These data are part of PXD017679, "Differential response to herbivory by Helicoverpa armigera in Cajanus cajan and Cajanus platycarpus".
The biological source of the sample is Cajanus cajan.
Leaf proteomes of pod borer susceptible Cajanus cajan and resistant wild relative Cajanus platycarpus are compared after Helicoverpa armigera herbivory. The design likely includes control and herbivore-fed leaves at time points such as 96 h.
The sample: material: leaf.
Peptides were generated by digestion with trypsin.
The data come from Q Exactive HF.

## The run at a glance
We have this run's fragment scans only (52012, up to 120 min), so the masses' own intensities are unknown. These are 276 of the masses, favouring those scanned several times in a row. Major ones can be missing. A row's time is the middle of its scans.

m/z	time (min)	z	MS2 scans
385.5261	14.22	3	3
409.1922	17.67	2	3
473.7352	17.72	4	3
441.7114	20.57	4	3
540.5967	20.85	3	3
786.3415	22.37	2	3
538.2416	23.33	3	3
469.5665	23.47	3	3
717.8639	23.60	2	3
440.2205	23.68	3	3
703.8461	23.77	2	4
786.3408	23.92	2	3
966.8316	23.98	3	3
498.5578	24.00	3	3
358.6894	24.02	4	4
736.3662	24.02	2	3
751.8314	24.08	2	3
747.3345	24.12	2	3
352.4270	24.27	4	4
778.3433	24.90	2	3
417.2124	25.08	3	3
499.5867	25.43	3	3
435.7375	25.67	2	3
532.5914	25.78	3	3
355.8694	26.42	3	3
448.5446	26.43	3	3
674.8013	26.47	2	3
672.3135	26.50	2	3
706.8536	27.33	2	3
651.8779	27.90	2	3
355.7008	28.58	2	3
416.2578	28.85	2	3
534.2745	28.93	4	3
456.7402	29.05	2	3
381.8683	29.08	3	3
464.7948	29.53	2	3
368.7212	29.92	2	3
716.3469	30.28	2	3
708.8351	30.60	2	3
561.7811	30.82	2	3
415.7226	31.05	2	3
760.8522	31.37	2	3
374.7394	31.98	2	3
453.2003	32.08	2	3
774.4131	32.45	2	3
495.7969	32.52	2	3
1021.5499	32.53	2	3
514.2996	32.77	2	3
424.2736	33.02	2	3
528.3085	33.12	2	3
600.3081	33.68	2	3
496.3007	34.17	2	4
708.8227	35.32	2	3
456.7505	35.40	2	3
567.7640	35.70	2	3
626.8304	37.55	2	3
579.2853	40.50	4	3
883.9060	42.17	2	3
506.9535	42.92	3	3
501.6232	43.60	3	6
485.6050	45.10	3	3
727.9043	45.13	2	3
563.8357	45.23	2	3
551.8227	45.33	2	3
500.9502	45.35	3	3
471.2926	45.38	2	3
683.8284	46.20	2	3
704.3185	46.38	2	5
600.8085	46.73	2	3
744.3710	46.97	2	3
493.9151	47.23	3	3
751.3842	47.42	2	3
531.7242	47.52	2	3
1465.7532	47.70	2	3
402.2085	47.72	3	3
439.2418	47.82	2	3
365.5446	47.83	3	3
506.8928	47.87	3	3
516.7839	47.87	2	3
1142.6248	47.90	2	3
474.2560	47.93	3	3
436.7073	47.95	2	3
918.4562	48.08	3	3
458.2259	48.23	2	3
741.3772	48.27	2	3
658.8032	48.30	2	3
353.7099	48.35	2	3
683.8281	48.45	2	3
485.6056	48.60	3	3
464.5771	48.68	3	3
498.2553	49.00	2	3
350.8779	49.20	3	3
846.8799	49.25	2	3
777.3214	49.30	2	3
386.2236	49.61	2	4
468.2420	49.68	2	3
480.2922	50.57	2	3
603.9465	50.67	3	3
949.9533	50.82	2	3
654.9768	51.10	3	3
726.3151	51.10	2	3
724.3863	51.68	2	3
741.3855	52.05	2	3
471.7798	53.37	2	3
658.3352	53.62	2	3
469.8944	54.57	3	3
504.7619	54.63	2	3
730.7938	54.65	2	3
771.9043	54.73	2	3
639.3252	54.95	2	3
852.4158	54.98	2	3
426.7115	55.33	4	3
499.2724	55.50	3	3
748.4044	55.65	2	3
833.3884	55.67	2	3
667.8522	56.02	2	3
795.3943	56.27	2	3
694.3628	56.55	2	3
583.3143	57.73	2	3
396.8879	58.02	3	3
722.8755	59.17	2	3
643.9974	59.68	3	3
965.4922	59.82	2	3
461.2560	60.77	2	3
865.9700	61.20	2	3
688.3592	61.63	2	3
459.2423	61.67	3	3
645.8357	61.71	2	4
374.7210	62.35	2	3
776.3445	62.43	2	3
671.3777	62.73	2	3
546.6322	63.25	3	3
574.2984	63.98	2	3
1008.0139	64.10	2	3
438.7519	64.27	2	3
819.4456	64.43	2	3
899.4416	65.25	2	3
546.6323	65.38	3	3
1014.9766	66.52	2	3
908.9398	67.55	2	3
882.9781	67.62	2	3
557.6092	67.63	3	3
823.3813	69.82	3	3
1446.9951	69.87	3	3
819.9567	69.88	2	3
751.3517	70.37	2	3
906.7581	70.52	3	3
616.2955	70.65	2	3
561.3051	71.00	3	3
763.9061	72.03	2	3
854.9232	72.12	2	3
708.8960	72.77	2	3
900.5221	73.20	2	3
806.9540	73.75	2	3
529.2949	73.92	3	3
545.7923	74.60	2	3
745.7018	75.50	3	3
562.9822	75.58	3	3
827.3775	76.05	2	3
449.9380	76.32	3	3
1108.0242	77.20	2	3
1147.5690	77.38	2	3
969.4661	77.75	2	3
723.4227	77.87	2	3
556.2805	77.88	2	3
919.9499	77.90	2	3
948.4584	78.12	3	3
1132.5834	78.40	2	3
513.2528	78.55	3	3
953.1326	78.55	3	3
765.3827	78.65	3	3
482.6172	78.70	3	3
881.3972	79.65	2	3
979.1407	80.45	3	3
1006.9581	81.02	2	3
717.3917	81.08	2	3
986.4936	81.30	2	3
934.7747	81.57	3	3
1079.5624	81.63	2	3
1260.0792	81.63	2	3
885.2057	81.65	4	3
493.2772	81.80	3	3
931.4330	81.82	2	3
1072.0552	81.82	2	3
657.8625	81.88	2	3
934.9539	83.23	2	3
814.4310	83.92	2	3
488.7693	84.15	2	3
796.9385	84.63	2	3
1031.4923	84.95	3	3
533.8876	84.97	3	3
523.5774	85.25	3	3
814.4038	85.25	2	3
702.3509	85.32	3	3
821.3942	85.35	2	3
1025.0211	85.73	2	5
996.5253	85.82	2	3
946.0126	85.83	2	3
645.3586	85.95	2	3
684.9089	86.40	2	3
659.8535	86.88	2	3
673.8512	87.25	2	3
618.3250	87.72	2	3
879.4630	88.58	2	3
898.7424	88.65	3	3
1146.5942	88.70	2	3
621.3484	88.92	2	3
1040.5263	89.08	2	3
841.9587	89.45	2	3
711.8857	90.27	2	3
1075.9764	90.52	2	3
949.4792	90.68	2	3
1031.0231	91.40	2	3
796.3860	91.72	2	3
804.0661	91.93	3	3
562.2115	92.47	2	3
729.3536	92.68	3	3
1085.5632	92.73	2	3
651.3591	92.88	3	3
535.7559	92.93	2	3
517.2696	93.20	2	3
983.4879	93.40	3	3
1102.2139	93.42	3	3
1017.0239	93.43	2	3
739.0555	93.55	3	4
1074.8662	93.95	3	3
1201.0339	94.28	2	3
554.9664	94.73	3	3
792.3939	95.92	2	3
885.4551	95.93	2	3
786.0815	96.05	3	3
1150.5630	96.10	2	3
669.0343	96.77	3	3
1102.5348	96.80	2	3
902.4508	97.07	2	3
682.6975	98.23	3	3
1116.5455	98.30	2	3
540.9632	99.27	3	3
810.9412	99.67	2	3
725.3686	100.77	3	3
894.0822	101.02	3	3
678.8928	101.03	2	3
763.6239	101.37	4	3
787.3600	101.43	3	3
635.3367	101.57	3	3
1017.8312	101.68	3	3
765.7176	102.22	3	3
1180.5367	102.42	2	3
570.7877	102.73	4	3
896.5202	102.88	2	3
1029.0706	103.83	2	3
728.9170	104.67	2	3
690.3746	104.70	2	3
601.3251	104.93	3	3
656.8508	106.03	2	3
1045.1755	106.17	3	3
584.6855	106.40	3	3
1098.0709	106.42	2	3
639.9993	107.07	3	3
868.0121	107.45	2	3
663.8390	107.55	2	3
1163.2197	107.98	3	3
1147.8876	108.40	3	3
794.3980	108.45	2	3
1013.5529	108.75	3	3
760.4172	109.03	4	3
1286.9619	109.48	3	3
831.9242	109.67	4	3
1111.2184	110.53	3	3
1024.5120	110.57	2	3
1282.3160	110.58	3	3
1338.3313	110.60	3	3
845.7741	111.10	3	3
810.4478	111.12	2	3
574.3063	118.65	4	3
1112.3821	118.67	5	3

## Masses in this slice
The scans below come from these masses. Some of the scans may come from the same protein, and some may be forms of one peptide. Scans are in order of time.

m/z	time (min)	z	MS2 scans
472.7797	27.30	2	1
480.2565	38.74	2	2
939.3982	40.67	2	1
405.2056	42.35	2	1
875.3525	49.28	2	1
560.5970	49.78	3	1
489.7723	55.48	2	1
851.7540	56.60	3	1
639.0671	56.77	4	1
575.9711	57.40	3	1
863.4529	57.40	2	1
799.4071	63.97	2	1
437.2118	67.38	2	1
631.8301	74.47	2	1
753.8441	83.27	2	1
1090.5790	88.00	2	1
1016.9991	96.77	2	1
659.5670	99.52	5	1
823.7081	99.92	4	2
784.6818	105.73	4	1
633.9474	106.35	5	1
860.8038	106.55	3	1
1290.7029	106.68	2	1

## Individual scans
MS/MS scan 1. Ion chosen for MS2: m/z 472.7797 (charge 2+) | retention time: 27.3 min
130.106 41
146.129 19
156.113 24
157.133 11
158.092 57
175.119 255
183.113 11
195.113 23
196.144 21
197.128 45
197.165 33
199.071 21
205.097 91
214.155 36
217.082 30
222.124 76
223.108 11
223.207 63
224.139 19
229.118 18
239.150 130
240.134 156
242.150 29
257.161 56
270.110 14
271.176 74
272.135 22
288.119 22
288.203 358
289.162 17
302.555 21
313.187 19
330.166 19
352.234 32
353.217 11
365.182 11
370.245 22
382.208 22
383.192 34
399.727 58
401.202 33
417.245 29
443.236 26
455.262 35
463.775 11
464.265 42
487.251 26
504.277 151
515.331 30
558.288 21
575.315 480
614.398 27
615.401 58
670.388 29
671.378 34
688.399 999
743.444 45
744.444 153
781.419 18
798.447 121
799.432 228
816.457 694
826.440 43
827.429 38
Candidate peptides: {"KQLASELR": 0.99}
Source protein: Aminopeptidase N (KK1_011902, A0A151TF15)
Explained peaks: 175.12 y1, 288.20 y2, 417.25 y3, 504.28 y4, 575.32 y5, 688.40 y6, 816.46 y7, 257.16 b2, 370.25 b3, 158.09 y1-NH3, 271.18 y2-NH3, 487.25 y4-NH3, 558.29 y5-NH3, 670.39 y6-H2O, 671.38 y6-NH3, 798.45 y7-H2O, 799.43 y7-NH3, 399.73 y7-H2O++, 239.15 b2-H2O, 240.13 b2-NH3, 352.23 b3-H2O, 353.22 b3-NH3, 463.78 precursor-H2O++, 464.27 precursor-NH3++, 199.07 int. SE-H2O, 214.16 int. QL-CO, 217.08 int. SE, 242.15 int. QL, 270.11 int. ASE-H2O, 288.12 int. ASE, 313.19 int. QLA, 330.17 int. SEL, 401.20 int. LASE

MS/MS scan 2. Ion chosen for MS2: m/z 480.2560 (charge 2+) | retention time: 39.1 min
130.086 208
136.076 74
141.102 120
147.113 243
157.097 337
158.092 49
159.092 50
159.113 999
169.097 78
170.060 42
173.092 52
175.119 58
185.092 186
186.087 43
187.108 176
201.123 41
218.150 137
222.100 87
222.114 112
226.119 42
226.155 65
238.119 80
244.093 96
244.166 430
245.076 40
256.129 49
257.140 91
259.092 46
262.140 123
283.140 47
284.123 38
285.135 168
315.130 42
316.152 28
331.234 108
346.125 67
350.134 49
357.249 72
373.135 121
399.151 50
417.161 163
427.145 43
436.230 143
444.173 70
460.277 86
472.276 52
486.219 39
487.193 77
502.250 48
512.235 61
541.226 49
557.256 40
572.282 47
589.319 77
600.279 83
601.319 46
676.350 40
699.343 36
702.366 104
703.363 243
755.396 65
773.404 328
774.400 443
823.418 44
Candidate peptides: {"SVATEDLPK": 0.99}
Source protein: Aminopeptidase N (KK1_011902, A0A151TF15)
Explained peaks: 147.11 y1, 244.17 y2, 357.25 y3, 472.28 y4, 601.32 y5, 702.37 y6, 773.40 y7, 187.11 b2, 130.09 y1-NH3, 226.16 y2-H2O, 755.40 y7-H2O, 169.10 b2-H2O, 159.11 a2, 346.13 int. TED, 417.16 int. ATED

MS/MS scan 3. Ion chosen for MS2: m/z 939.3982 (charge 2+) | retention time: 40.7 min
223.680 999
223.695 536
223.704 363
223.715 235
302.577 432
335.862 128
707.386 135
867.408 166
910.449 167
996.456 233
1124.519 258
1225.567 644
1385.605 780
Candidate peptides: {"SSGNFC[+57.0215]TQC[+57.0215]EAEGFRK": 0.90}
Source protein: Aminopeptidase N (KK1_011902, A0A151TF15)
Explained peaks: 707.39 y6, 996.46 y8, 1124.52 y9, 1225.57 y10, 1385.61 y11

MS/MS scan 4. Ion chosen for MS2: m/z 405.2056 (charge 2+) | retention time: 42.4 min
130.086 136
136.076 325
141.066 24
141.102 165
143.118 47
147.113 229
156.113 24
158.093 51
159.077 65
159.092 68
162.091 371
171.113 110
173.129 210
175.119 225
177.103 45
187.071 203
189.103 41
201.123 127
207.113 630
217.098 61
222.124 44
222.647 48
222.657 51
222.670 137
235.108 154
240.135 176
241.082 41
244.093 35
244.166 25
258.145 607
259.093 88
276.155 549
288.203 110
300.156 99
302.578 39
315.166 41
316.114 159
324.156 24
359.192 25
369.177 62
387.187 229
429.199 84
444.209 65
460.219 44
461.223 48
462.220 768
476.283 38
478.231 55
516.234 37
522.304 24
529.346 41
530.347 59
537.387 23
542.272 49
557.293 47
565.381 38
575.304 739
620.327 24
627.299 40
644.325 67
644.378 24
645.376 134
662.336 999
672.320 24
Candidate peptides: {"FSLGEEK": 0.98}
Source protein: Aminopeptidase N (KK1_011902, A0A151TF15)
Explained peaks: 147.11 y1, 276.16 y2, 462.22 y4, 575.30 y5, 662.34 y6, 235.11 b2, 130.09 y1-NH3, 258.15 y2-H2O, 387.19 y3-H2O, 444.21 y4-H2O, 557.29 y5-H2O, 644.33 y6-H2O, 217.10 b2-H2O, 207.11 a2, 143.12 int. LG-CO, 159.08 int. GE-CO, 171.11 int. LG, 173.13 int. SL-CO, 187.07 int. GE, 201.12 int. SL, 241.08 int. EE-H2O, 259.09 int. EE, 300.16 int. LGE, 316.11 int. GEE, 429.20 int. LGEE

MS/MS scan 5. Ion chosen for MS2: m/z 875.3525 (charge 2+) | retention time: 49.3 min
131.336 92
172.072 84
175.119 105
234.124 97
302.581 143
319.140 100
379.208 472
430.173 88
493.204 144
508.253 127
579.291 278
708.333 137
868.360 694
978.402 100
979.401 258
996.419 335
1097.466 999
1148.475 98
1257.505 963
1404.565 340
Against scan 3, the neutral mass is about 128.09 Da lighter. Shifted by that mass: that scan's y6 to 579.29 (y5 here), y8 to 868.36 (y7 here), y9 to 996.42 (y8 here), y10 to 1097.47 (y9 here), y11 to 1257.51 (y10 here).
Candidate peptides: {"SSGNFC[+57.0215]TQC[+57.0215]EAEGFR": 0.99}
Source protein: Aminopeptidase N (KK1_011902, A0A151TF15)
Explained peaks: 175.12 y1, 379.21 y3, 508.25 y4, 579.29 y5, 708.33 y6, 868.36 y7, 996.42 y8, 1097.47 y9, 1257.51 y10, 1404.57 y11, 493.20 b5, 978.40 y8-H2O, 979.40 y8-NH3, 172.07 int. GN, 319.14 int. GNF

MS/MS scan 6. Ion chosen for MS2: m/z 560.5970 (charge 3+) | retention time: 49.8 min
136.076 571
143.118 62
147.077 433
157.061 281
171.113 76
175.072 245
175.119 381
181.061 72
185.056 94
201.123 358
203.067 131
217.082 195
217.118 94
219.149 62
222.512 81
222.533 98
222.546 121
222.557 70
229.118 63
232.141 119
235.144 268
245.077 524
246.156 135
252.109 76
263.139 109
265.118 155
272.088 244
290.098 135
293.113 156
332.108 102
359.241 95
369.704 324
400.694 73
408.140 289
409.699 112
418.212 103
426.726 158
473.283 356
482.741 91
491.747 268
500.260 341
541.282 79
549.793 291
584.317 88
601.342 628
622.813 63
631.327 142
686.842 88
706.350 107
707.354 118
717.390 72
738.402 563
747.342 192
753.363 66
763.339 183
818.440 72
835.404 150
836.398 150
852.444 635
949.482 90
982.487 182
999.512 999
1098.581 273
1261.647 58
Candidate peptides: {"SSDEYVFNHQNLAR": 0.99}
Source protein: Aminopeptidase N (KK1_011902, A0A151TF15)
Explained peaks: 175.12 y1, 246.16 y2, 359.24 y3, 473.28 y4, 601.34 y5, 738.40 y6, 369.70 y6++, 852.44 y7, 426.73 y7++, 999.51 y8, 500.26 y8++, 1098.58 y9, 549.79 y9++, 1261.65 y10, 631.33 y10++, 753.36 y12++, 175.07 b2, 290.10 b3, 584.32 y5-NH3, 418.21 y7-NH3++, 982.49 y8-NH3, 491.75 y8-NH3++, 541.28 y9-NH3++, 622.81 y10-NH3++, 686.84 y11-H2O++, 157.06 b2-H2O, 272.09 b3-H2O, 147.08 a2, 185.06 int. SD-H2O, 203.07 int. SD, 217.08 int. DE-CO, 235.14 int. YV-CO, 245.08 int. DE, 252.11 int. NH, 263.14 int. YV, 265.12 int. EY-CO, 293.11 int. EY, 332.11 int. SDE, 408.14 int. DEY, 136.08 imm Y

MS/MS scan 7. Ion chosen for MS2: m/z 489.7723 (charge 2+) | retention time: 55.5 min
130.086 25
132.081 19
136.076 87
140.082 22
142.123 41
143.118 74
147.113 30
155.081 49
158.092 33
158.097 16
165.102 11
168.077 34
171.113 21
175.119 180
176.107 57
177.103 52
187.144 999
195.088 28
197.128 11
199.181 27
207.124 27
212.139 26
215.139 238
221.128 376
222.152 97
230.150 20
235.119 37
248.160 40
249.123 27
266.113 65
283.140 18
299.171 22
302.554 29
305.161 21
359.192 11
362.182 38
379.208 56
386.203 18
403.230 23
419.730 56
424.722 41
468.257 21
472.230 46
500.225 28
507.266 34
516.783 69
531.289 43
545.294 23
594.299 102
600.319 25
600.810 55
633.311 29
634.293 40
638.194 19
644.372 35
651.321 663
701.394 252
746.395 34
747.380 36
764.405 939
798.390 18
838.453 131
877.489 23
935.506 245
Candidate peptides: {"TLLGSQGFR": 0.99}
Source protein: Aminopeptidase N (KK1_011902, A0A151TF15)
Explained peaks: 175.12 y1, 379.21 y3, 507.27 y4, 594.30 y5, 651.32 y6, 764.41 y7, 877.49 y8, 215.14 b2, 158.09 y1-NH3, 305.16 y2-NH3, 362.18 y3-NH3, 633.31 y6-H2O, 634.29 y6-NH3, 746.40 y7-H2O, 747.38 y7-NH3, 197.13 b2-H2O, 187.14 a2, 143.12 int. LG-CO, 171.11 int. LG, 386.20 int. LGSQ
Likely interfering peptide: TFQGPPHGIQVER, 3+, precursor 489.26. Ions: 249.12 b2, 403.23 y3, 531.29 y4, 644.37 y5, 701.39 y6, 838.45 y7, 935.51 y8

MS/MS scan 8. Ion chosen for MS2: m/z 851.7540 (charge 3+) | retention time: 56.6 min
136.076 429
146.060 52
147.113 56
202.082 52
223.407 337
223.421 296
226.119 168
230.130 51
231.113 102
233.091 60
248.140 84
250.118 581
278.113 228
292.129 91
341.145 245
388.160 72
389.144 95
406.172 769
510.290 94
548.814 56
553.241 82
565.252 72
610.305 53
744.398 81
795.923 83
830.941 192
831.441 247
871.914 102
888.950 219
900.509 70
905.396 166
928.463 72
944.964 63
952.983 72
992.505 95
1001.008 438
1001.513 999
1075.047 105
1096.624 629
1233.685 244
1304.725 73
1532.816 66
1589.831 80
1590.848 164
Candidate peptides: {"NYQFPQDAGPMAHPVRPHSYIK": 0.99}
Source protein: Aminopeptidase N (KK1_011902, A0A151TF15)
Explained peaks: 147.11 y1, 510.29 y4, 744.40 y6, 900.51 y7, 1096.62 y9, 548.81 y9++, 1233.69 y10, 1304.73 y11, 1532.82 y13, 1589.83 y14, 830.94 y15++, 1001.01 y18++, 278.11 b2, 406.17 b3, 553.24 b4, 992.51 y18-NH3++, 388.16 b3-H2O, 389.14 b3-NH3, 250.12 a2, 226.12 int. PQ, 292.13 int. YQ, 341.15 int. PQD, 136.08 imm Y, 831.44 y15++ isotope, 1001.51 y18++ isotope

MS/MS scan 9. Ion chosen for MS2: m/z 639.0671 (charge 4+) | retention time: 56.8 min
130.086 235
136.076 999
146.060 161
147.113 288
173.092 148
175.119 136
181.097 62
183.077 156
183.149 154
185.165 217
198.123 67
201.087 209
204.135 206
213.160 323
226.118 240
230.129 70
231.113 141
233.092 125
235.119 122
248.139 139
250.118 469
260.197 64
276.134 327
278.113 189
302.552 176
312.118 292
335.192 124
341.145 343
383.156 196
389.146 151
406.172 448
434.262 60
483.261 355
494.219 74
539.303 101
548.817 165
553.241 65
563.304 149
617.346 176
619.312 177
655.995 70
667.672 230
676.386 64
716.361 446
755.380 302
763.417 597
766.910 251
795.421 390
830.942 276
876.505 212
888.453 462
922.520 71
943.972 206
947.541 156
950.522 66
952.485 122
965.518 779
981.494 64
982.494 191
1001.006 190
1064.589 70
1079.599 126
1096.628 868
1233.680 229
The same neutral mass as scan 8, in a different charge state and at about the same time. The peaks in common include scan 8's b3, b4, y1, y9, y9++, y10, y15++ and y18++.
Candidate peptides: {"NYQFPQDAGPMAHPVRPHSYIK": 0.99}
Source protein: Aminopeptidase N (KK1_011902, A0A151TF15)
Explained peaks: 147.11 y1, 260.20 y2, 1096.63 y9, 548.82 y9++, 1233.68 y10, 617.35 y10++, 766.91 y13++, 795.42 y14++, 830.94 y15++, 888.45 y16++, 952.49 y17++, 1001.01 y18++, 667.67 y18+++, 278.11 b2, 406.17 b3, 553.24 b4, 130.09 y1-NH3, 1079.60 y9-NH3, 943.97 y17-NH3++, 389.15 b3-NH3, 250.12 a2, 198.12 int. PQ-CO, 226.12 int. PQ, 235.12 int. HP, 248.14 int. QF-CO, 276.13 int. QF, 341.15 int. PQD, 136.08 imm Y

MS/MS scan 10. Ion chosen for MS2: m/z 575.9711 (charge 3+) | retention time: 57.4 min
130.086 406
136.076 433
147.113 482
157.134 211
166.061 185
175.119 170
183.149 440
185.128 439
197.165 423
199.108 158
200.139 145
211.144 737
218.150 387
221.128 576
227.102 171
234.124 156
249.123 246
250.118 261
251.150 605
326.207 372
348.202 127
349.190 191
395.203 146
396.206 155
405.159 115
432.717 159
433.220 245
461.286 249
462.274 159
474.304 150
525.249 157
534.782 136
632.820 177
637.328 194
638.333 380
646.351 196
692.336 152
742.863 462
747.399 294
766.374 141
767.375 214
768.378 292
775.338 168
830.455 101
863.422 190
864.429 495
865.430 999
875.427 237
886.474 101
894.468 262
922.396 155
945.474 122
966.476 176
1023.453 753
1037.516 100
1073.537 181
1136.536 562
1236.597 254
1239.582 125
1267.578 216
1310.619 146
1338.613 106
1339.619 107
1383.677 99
Candidate peptides: {"KITFYQDRPDIMAK": 0.99}
Source protein: Aminopeptidase N (KK1_011902, A0A151TF15)
Explained peaks: 147.11 y1, 218.15 y2, 349.19 y3, 462.27 y4, 830.46 y7, 945.47 y8, 1073.54 y9, 1236.60 y10, 1383.68 y11, 692.34 y11++, 742.86 y12++, 632.82 b10++, 130.09 y1-NH3, 200.14 y2-H2O, 326.21 b3-NH3, 136.08 imm Y
Likely interfering peptide: LATPELEYGR, 2+, precursor 574.80. Ions: 175.12 y1, 185.13 b2, 395.20 y3, 637.33 y5, 766.37 y6, 863.42 y7

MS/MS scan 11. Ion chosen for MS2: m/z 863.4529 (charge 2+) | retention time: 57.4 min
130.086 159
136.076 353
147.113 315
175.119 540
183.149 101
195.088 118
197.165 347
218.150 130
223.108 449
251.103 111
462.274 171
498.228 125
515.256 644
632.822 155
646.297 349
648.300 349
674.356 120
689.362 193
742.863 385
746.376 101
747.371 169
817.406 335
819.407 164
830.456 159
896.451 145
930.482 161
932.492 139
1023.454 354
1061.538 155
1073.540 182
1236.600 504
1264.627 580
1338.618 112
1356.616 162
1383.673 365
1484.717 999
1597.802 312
The same neutral mass as scan 10, at another charge and at about the same time. Shared peaks include that scan's y1, y2, y4, y7, y9, y10, y11 and y12++.
Candidate peptides: {"KITFYQDRPDIMAK": 0.99}
Source protein: Aminopeptidase N (KK1_011902, A0A151TF15)
Explained peaks: 147.11 y1, 218.15 y2, 462.27 y4, 674.36 y6, 830.46 y7, 1073.54 y9, 1236.60 y10, 1383.67 y11, 1484.72 y12, 742.86 y12++, 1597.80 y13, 896.45 b7, 1264.63 b10, 632.82 b10++, 689.36 b11++, 130.09 y1-NH3, 136.08 imm Y

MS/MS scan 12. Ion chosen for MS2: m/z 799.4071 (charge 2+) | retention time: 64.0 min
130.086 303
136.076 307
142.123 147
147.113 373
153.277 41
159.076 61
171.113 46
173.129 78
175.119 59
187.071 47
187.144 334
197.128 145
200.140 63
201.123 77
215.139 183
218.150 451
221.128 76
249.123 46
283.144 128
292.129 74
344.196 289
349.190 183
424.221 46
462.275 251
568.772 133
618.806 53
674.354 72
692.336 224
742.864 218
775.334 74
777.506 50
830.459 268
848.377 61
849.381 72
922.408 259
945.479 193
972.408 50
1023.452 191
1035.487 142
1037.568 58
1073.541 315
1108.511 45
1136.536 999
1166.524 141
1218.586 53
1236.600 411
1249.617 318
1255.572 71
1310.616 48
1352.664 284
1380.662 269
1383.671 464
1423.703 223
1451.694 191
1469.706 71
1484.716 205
Relative to scan 11, this peptide measures about 128.09 Da lighter. Recurring here: scan 11's y4, y6, y7, y9, y10, y11, y12 and y12++. Shifted by that mass, divided by the ion's charge: scan 11's b10 to 1136.54 (b9 here), b10++ to 568.77 (b9++ here).
Candidate peptides: {"ITFYQDRPDIMAK": 0.99}
Source protein: Aminopeptidase N (KK1_011902, A0A151TF15)
Explained peaks: 147.11 y1, 218.15 y2, 349.19 y3, 462.28 y4, 674.35 y6, 830.46 y7, 945.48 y8, 1073.54 y9, 1236.60 y10, 618.81 y10++, 1383.67 y11, 692.34 y11++, 1484.72 y12, 742.86 y12++, 215.14 b2, 1136.54 b9, 568.77 b9++, 1249.62 b10, 1380.66 b11, 1451.69 b12, 130.09 y1-NH3, 200.14 y2-H2O, 201.12 y2-NH3, 1218.59 y10-H2O, 197.13 b2-H2O, 344.20 b3-H2O, 187.14 a2, 1352.66 a11, 1423.70 a12, 221.13 int. TF-CO, 249.12 int. TF, 292.13 int. YQ, 136.08 imm Y

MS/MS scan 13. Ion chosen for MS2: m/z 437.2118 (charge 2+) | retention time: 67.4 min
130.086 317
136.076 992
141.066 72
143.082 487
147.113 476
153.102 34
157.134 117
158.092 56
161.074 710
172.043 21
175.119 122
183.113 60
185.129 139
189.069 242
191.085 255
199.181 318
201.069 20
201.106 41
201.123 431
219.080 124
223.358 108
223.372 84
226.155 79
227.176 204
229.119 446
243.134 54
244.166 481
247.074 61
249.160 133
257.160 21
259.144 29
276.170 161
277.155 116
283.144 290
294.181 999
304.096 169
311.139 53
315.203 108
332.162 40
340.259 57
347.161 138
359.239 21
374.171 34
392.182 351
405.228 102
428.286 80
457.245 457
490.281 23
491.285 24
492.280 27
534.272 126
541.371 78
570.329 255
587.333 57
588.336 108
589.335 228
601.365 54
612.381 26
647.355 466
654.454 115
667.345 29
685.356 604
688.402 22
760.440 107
Candidate peptides: {"GMDLYFK": 0.99}
Source protein: Aminopeptidase N (KK1_011902, A0A151TF15)
Explained peaks: 147.11 y1, 294.18 y2, 457.25 y3, 570.33 y4, 685.36 y5, 189.07 b2, 304.10 b3, 130.09 y1-NH3, 276.17 y2-H2O, 277.16 y2-NH3, 667.35 y5-H2O, 161.07 a2, 201.12 int. DL-CO, 219.08 int. MD-CO, 229.12 int. DL, 247.07 int. MD, 283.14 int. YF-CO, 311.14 int. YF, 392.18 int. DLY, 136.08 imm Y
Likely interfering peptide: IIIEMVR, 2+, precursor 437.26. Ions: 175.12 y1, 227.18 b2, 340.26 b3, 405.23 y3, 534.27 y4, 647.36 y5, 760.44 y6

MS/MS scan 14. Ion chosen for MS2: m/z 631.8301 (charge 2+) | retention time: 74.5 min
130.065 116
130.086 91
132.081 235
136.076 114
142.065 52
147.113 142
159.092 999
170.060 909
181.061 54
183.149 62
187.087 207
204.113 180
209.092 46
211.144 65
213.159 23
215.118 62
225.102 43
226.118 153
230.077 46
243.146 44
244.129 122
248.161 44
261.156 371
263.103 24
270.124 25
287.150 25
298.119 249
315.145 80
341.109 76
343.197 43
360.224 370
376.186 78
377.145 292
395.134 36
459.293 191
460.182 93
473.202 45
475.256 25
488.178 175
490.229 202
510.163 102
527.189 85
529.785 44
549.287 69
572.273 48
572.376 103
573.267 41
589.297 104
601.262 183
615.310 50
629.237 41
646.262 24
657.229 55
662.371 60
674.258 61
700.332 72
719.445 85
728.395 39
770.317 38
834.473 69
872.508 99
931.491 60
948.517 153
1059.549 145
Candidate peptides: {"WQNDFLVVNK": 0.99}
Source protein: Aminopeptidase N (KK1_011902, A0A151TF15)
Explained peaks: 147.11 y1, 261.16 y2, 360.22 y3, 459.29 y4, 572.38 y5, 719.45 y6, 834.47 y7, 948.52 y8, 315.15 b2, 130.09 y1-NH3, 243.15 y2-H2O, 244.13 y2-NH3, 343.20 y3-NH3, 931.49 y8-NH3, 1059.55 y9-NH3, 529.79 y9-H2O++, 298.12 b2-NH3, 527.19 b4-NH3, 674.26 b5-NH3, 287.15 a2, 213.16 int. LV, 230.08 int. ND, 263.10 int. DF, 376.19 int. DFL, 377.15 int. NDF, 475.26 int. DFLV, 490.23 int. NDFL, 159.09 imm W
Likely interfering peptide: KSGGLGDLKYPLISDVTK, 3+, precursor 631.02. Ions: 248.16 y2, 549.29 y5, 615.31 b7, 662.37 y6, 728.40 b8, 872.51 y8

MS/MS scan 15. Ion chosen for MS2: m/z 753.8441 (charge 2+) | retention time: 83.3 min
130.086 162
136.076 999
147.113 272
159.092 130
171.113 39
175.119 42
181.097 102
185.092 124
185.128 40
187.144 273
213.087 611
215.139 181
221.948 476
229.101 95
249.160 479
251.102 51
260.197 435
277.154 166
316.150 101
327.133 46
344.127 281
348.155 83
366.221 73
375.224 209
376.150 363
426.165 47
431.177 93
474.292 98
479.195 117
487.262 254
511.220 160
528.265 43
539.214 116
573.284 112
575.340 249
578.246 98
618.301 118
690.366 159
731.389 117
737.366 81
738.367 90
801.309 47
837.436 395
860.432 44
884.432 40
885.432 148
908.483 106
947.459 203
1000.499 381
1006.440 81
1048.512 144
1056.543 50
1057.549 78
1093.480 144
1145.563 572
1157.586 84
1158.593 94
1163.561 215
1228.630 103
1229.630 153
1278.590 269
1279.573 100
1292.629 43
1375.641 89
Candidate peptides: {"MPDYYFDTVDLK": 0.99}
Source protein: Aminopeptidase N (KK1_011902, A0A151TF15)
Explained peaks: 147.11 y1, 260.20 y2, 375.22 y3, 474.29 y4, 575.34 y5, 690.37 y6, 837.44 y7, 1000.50 y8, 1163.56 y9, 1278.59 y10, 1375.64 y11, 229.10 b2, 344.13 b3, 130.09 y1-NH3, 573.28 y9-H2O++, 185.09 int. PD-CO, 213.09 int. PD, 316.15 int. DTV, 327.13 int. YY, 376.15 int. PDY, 426.17 int. YFD, 431.18 int. DTVD, 539.21 int. PDYY, 801.31 int. PDYYFD, 136.08 imm Y

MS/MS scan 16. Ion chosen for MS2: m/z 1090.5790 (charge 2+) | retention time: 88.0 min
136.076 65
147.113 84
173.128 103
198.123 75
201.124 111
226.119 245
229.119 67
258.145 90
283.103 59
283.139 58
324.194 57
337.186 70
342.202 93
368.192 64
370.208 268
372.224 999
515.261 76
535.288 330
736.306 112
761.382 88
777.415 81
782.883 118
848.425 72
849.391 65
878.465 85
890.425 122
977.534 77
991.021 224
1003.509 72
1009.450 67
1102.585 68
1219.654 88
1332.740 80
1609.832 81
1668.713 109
Candidate peptides: {"SLPSGKYDLEIVTEIYPQK": 0.99}
Source protein: Aminopeptidase N (KK1_011902, A0A151TF15)
Explained peaks: 147.11 y1, 372.22 y3, 535.29 y4, 777.42 y6, 878.47 y7, 977.53 y8, 1219.65 y10, 1332.74 y11, 201.12 b2, 258.15 y2-NH3, 173.13 a2, 198.12 int. PQ-CO, 226.12 int. PQ, 229.12 int. DL, 324.19 int. EIV-H2O, 342.20 int. EIV, 370.21 int. PSGK, 136.08 imm Y

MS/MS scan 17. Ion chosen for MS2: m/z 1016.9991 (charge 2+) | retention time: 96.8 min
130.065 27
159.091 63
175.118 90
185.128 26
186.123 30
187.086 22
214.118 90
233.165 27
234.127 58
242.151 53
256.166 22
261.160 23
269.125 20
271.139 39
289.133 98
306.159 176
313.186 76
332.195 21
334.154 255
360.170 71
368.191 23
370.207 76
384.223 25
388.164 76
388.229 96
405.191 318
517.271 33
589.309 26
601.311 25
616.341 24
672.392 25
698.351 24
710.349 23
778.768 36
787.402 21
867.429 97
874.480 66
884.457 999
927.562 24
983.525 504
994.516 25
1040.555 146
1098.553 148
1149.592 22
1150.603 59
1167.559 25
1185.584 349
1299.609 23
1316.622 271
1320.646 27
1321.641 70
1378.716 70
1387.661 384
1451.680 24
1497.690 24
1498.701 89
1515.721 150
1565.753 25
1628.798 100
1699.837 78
Candidate peptides: {"WFALQAMSDVPGNVENVR": 0.99}
Source protein: Aminopeptidase N (KK1_011902, A0A151TF15)
Explained peaks: 175.12 y1, 388.23 y3, 517.27 y4, 616.34 y5, 787.40 y7, 884.46 y8, 983.53 y9, 1098.55 y10, 1185.58 y11, 1316.62 y12, 1387.66 y13, 1515.72 y14, 1628.80 y15, 1699.84 y16, 334.15 b2, 405.19 b3, 867.43 y8-NH3, 1299.61 y12-NH3, 1498.70 b14-H2O, 306.16 a2, 185.13 int. AL, 186.12 int. NV-CO, 214.12 int. NV, 242.15 int. LQ, 269.13 int. PGN, 271.14 int. GNV, 313.19 int. ALQ, 332.20 int. FAL, 368.19 int. VPGN, 384.22 int. ALQA, 159.09 imm W

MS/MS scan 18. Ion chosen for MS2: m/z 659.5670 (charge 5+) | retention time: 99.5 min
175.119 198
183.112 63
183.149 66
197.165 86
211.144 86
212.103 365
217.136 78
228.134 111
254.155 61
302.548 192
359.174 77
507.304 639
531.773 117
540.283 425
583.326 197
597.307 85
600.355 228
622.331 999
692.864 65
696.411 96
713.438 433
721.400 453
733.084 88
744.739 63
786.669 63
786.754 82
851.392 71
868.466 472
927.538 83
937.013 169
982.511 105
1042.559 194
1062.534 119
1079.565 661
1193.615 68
Candidate peptides: {"KLMLNLVDDLQHNKPLILNPNFVDGFKR with an M+2 precursor": 0.85}
Source protein: Aminopeptidase N (KK1_011902, A0A151TF15)
Explained peaks: 175.12 y1, 507.30 y4, 254.16 y4++, 622.33 y5, 721.40 y6, 868.47 y7, 982.51 y8, 1079.57 y9, 540.28 y9++, 1193.62 y10, 597.31 y10++, 600.36 b5, 713.44 b6, 927.54 b8, 1042.56 b9, 937.01 b16++, 1062.53 y9-NH3, 531.77 y9-NH3++, 583.33 b5-NH3, 696.41 b6-NH3, 183.15 int. PL-CO, 211.14 int. PL, 212.10 int. NP, 228.13 int. LN, 359.17 int. MLN

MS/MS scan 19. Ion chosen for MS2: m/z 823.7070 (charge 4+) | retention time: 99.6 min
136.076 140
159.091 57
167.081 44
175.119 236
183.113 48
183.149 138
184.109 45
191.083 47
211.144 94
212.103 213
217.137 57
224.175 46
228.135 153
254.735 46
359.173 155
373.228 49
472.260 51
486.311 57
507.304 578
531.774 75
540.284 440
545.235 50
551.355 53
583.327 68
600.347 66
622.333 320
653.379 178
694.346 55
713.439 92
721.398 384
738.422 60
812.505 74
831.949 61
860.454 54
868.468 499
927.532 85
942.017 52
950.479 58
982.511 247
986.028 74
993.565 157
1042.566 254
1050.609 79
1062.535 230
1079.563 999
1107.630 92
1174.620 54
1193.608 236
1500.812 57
Candidate peptides: {"KLMLNLVDDLQHNKPLILNPNFVDGFKR": 0.99}
Source protein: Aminopeptidase N (KK1_011902, A0A151TF15)
Explained peaks: 175.12 y1, 507.30 y4, 622.33 y5, 721.40 y6, 868.47 y7, 982.51 y8, 1079.56 y9, 540.28 y9++, 1193.61 y10, 860.45 y22+++, 373.23 b3, 486.31 b4, 600.35 b5, 713.44 b6, 812.51 b7, 927.53 b8, 1042.57 b9, 831.95 b14++, 993.57 b17++, 738.42 b19+++, 1062.54 y9-NH3, 531.77 y9-NH3++, 1174.62 y20-NH3++, 224.18 b2-H2O, 583.33 b5-NH3, 183.15 int. PL-CO, 184.11 int. NP-CO, 211.14 int. PL, 212.10 int. NP, 228.14 int. LN, 359.17 int. MLN, 472.26 int. LMLN, 551.36 int. PLILN

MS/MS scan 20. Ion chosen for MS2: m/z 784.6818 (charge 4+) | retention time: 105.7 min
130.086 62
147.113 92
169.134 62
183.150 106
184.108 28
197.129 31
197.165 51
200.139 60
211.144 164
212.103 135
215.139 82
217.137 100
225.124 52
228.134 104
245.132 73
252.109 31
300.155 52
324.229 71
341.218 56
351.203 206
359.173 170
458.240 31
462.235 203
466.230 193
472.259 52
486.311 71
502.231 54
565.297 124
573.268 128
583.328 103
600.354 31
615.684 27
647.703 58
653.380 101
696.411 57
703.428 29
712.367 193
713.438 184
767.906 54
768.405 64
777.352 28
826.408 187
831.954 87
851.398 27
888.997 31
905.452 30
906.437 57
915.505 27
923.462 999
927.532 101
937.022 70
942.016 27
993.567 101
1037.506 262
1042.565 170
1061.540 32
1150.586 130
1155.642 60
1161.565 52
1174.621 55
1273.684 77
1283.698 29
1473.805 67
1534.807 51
Against scan 19, the neutral mass is about 156.10 Da lighter. Shared peaks include that scan's b4, b5, b6, b8, b9, b14++ and b17++. Moved by the same mass: that scan's y4 to 351.20 (y3 here), y5 to 466.23 (y4 here), y6 to 565.30 (y5 here), y7 to 712.37 (y6 here), y8 to 826.41 (y7 here).
Candidate peptides: {"KLMLNLVDDLQHNKPLILNPNFVDGFK": 0.99}
Source protein: Aminopeptidase N (KK1_011902, A0A151TF15)
Explained peaks: 147.11 y1, 351.20 y3, 466.23 y4, 565.30 y5, 712.37 y6, 826.41 y7, 923.46 y8, 462.24 y8++, 1037.51 y9, 1150.59 y10, 1473.81 y13, 486.31 b4, 600.35 b5, 713.44 b6, 927.53 b8, 1042.57 b9, 1155.64 b10, 1283.70 b11, 1534.81 b13, 767.91 b13++, 831.95 b14++, 937.02 b16++, 993.57 b17++, 130.09 y1-NH3, 905.45 y8-H2O, 906.44 y8-NH3, 583.33 b5-NH3, 696.41 b6-NH3, 183.15 int. PL-CO, 184.11 int. NP-CO, 200.14 int. LN-CO, 211.14 int. PL, 212.10 int. NP, 217.14 int. LM-CO, 228.13 int. LN, 245.13 int. LM, 252.11 int. HN, 324.23 int. PLI, 341.22 int. LNL, 359.17 int. MLN, 458.24 int. PNFV, 472.26 int. LMLN, 573.27 int. PNFVD, 768.41 b13++ isotope

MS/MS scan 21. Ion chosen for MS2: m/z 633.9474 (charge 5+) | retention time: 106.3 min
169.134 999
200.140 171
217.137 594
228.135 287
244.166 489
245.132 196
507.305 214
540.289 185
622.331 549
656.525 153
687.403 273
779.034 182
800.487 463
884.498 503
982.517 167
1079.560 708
Candidate peptides: {"LMLNLVDDLQHNKPLILNPNFVDGFKR with an M+2 precursor": 0.45, "LMLNLVDDLQHN[+0.9840]KPLILNPNFVDGFKR with an M+1 precursor": 0.05, "LMLN[+0.9840]LVDDLQHNKPLILNPNFVDGFKR with an M+1 precursor": 0.05}
The extra dalton could be deamidation or an isotope peak.
Source protein: Aminopeptidase N (KK1_011902, A0A151TF15), if the peptide is right
Explained peaks for the first candidate: 507.31 y4, 622.33 y5, 982.52 y8, 1079.56 y9, 540.29 y9++, 245.13 b2, 217.14 a2, 200.14 int. LN-CO, 228.14 int. LN

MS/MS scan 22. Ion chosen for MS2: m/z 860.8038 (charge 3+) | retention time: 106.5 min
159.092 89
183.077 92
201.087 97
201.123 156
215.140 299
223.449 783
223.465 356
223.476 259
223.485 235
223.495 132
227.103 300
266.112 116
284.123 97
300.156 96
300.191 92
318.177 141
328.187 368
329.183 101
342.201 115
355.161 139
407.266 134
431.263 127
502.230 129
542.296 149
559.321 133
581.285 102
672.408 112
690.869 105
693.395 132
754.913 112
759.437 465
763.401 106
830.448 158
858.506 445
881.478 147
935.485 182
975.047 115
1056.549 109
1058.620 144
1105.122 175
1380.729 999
Candidate peptides: {"IEGSSPPLVLDGQDLSLVSIQLNGK with an M+1 precursor": 0.90}
Source protein: Aminopeptidase N (KK1_011902, A0A151TF15)
Explained peaks: 318.18 y3, 431.26 y4, 559.32 y5, 672.41 y6, 759.44 y7, 858.51 y8, 1058.62 y10, 300.16 b3, 542.30 y5-NH3, 763.40 b8-H2O, 215.14 a2, 300.19 int. SLV, 328.19 int. VLD, 329.18 int. SIQ, 407.27 int. PPLV

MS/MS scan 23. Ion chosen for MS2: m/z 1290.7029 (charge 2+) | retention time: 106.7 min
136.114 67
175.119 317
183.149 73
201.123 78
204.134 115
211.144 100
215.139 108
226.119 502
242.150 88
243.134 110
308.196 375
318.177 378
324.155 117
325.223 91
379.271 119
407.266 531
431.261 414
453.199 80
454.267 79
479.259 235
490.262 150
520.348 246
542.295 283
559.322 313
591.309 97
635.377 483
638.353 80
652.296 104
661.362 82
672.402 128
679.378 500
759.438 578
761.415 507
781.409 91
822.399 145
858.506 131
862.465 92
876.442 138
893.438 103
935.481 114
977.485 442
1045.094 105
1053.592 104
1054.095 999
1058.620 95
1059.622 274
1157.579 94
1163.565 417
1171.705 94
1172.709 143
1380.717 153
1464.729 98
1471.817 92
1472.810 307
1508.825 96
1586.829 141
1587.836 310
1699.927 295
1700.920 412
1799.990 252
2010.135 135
Candidate peptides: {"IEGSSPPLVLDGQDLSLVSIQLNGK with an M+1 precursor": 0.98}
Source protein: Aminopeptidase N (KK1_011902, A0A151TF15)
Explained peaks: 204.13 y2, 318.18 y3, 431.26 y4, 559.32 y5, 672.40 y6, 759.44 y7, 858.51 y8, 1058.62 y10, 1171.71 y11, 1471.82 y14, 1586.83 y15, 1699.93 y16, 1053.59 y20++, 243.13 b2, 781.41 b8, 542.30 y5-NH3, 1045.09 y20-NH3++, 862.47 b9-H2O, 215.14 a2, 308.20 int. PPL, 407.27 int. PPLV, 520.35 int. PPLVL, 635.38 int. PPLVLD, 1054.10 y20++ isotope, 1059.62 y10 isotope, 1172.71 y11 isotope, 1472.81 y14 isotope, 1587.84 y15 isotope, 1700.92 y16 isotope

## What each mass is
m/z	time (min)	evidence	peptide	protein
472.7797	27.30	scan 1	KQLASELR	Aminopeptidase N (A0A151TF15)
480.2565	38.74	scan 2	SVATEDLPK	Aminopeptidase N (A0A151TF15)
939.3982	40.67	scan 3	SSGNFC[+57.0215]TQC[+57.0215]EAEGFRK	Aminopeptidase N (A0A151TF15)
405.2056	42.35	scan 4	FSLGEEK	Aminopeptidase N (A0A151TF15)
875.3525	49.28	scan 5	SSGNFC[+57.0215]TQC[+57.0215]EAEGFR	Aminopeptidase N (A0A151TF15)
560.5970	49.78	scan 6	SSDEYVFNHQNLAR	Aminopeptidase N (A0A151TF15)
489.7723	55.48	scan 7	TLLGSQGFR	Aminopeptidase N (A0A151TF15)
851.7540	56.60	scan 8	NYQFPQDAGPMAHPVRPHSYIK	Aminopeptidase N (A0A151TF15)
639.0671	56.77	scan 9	NYQFPQDAGPMAHPVRPHSYIK	Aminopeptidase N (A0A151TF15)
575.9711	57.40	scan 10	KITFYQDRPDIMAK	Aminopeptidase N (A0A151TF15)
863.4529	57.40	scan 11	KITFYQDRPDIMAK	Aminopeptidase N (A0A151TF15)
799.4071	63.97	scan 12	ITFYQDRPDIMAK	Aminopeptidase N (A0A151TF15)
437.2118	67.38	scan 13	GMDLYFK	Aminopeptidase N (A0A151TF15)
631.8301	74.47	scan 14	WQNDFLVVNK	Aminopeptidase N (A0A151TF15)
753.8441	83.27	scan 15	MPDYYFDTVDLK	Aminopeptidase N (A0A151TF15)
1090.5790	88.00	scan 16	SLPSGKYDLEIVTEIYPQK	Aminopeptidase N (A0A151TF15)
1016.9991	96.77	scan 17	WFALQAMSDVPGNVENVR	Aminopeptidase N (A0A151TF15)
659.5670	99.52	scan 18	KLMLNLVDDLQHNKPLILNPNFVDGFKR with an M+2 precursor	Aminopeptidase N (A0A151TF15)
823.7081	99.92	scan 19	KLMLNLVDDLQHNKPLILNPNFVDGFKR	Aminopeptidase N (A0A151TF15)
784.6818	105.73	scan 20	KLMLNLVDDLQHNKPLILNPNFVDGFK	Aminopeptidase N (A0A151TF15)
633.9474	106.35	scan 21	LMLNLVDDLQHNKPLILNPNFVDGFKR with an M+2 precursor (only a guess)	Aminopeptidase N (A0A151TF15), if the peptide is right
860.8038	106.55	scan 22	IEGSSPPLVLDGQDLSLVSIQLNGK with an M+1 precursor	Aminopeptidase N (A0A151TF15)
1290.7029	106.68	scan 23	IEGSSPPLVLDGQDLSLVSIQLNGK with an M+1 precursor	Aminopeptidase N (A0A151TF15)

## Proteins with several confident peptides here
- Scans 1, 2, 3, 4, 5, 6, 7, 8, 9, 10, 11, 12, 13, 14, 15, 16, 17, 18, 19, 20, 22 and 23: 18 peptides of Aminopeptidase N (KK1_011902, A0A151TF15). These scans cover residues 44-52, 72-90, 103-127, 145-163, 173-201, 443-464, 489-497, 499-505, 683-710, 755-762, 774-787 and 849-876 of its 980 residues. Scan 21 may belong here too.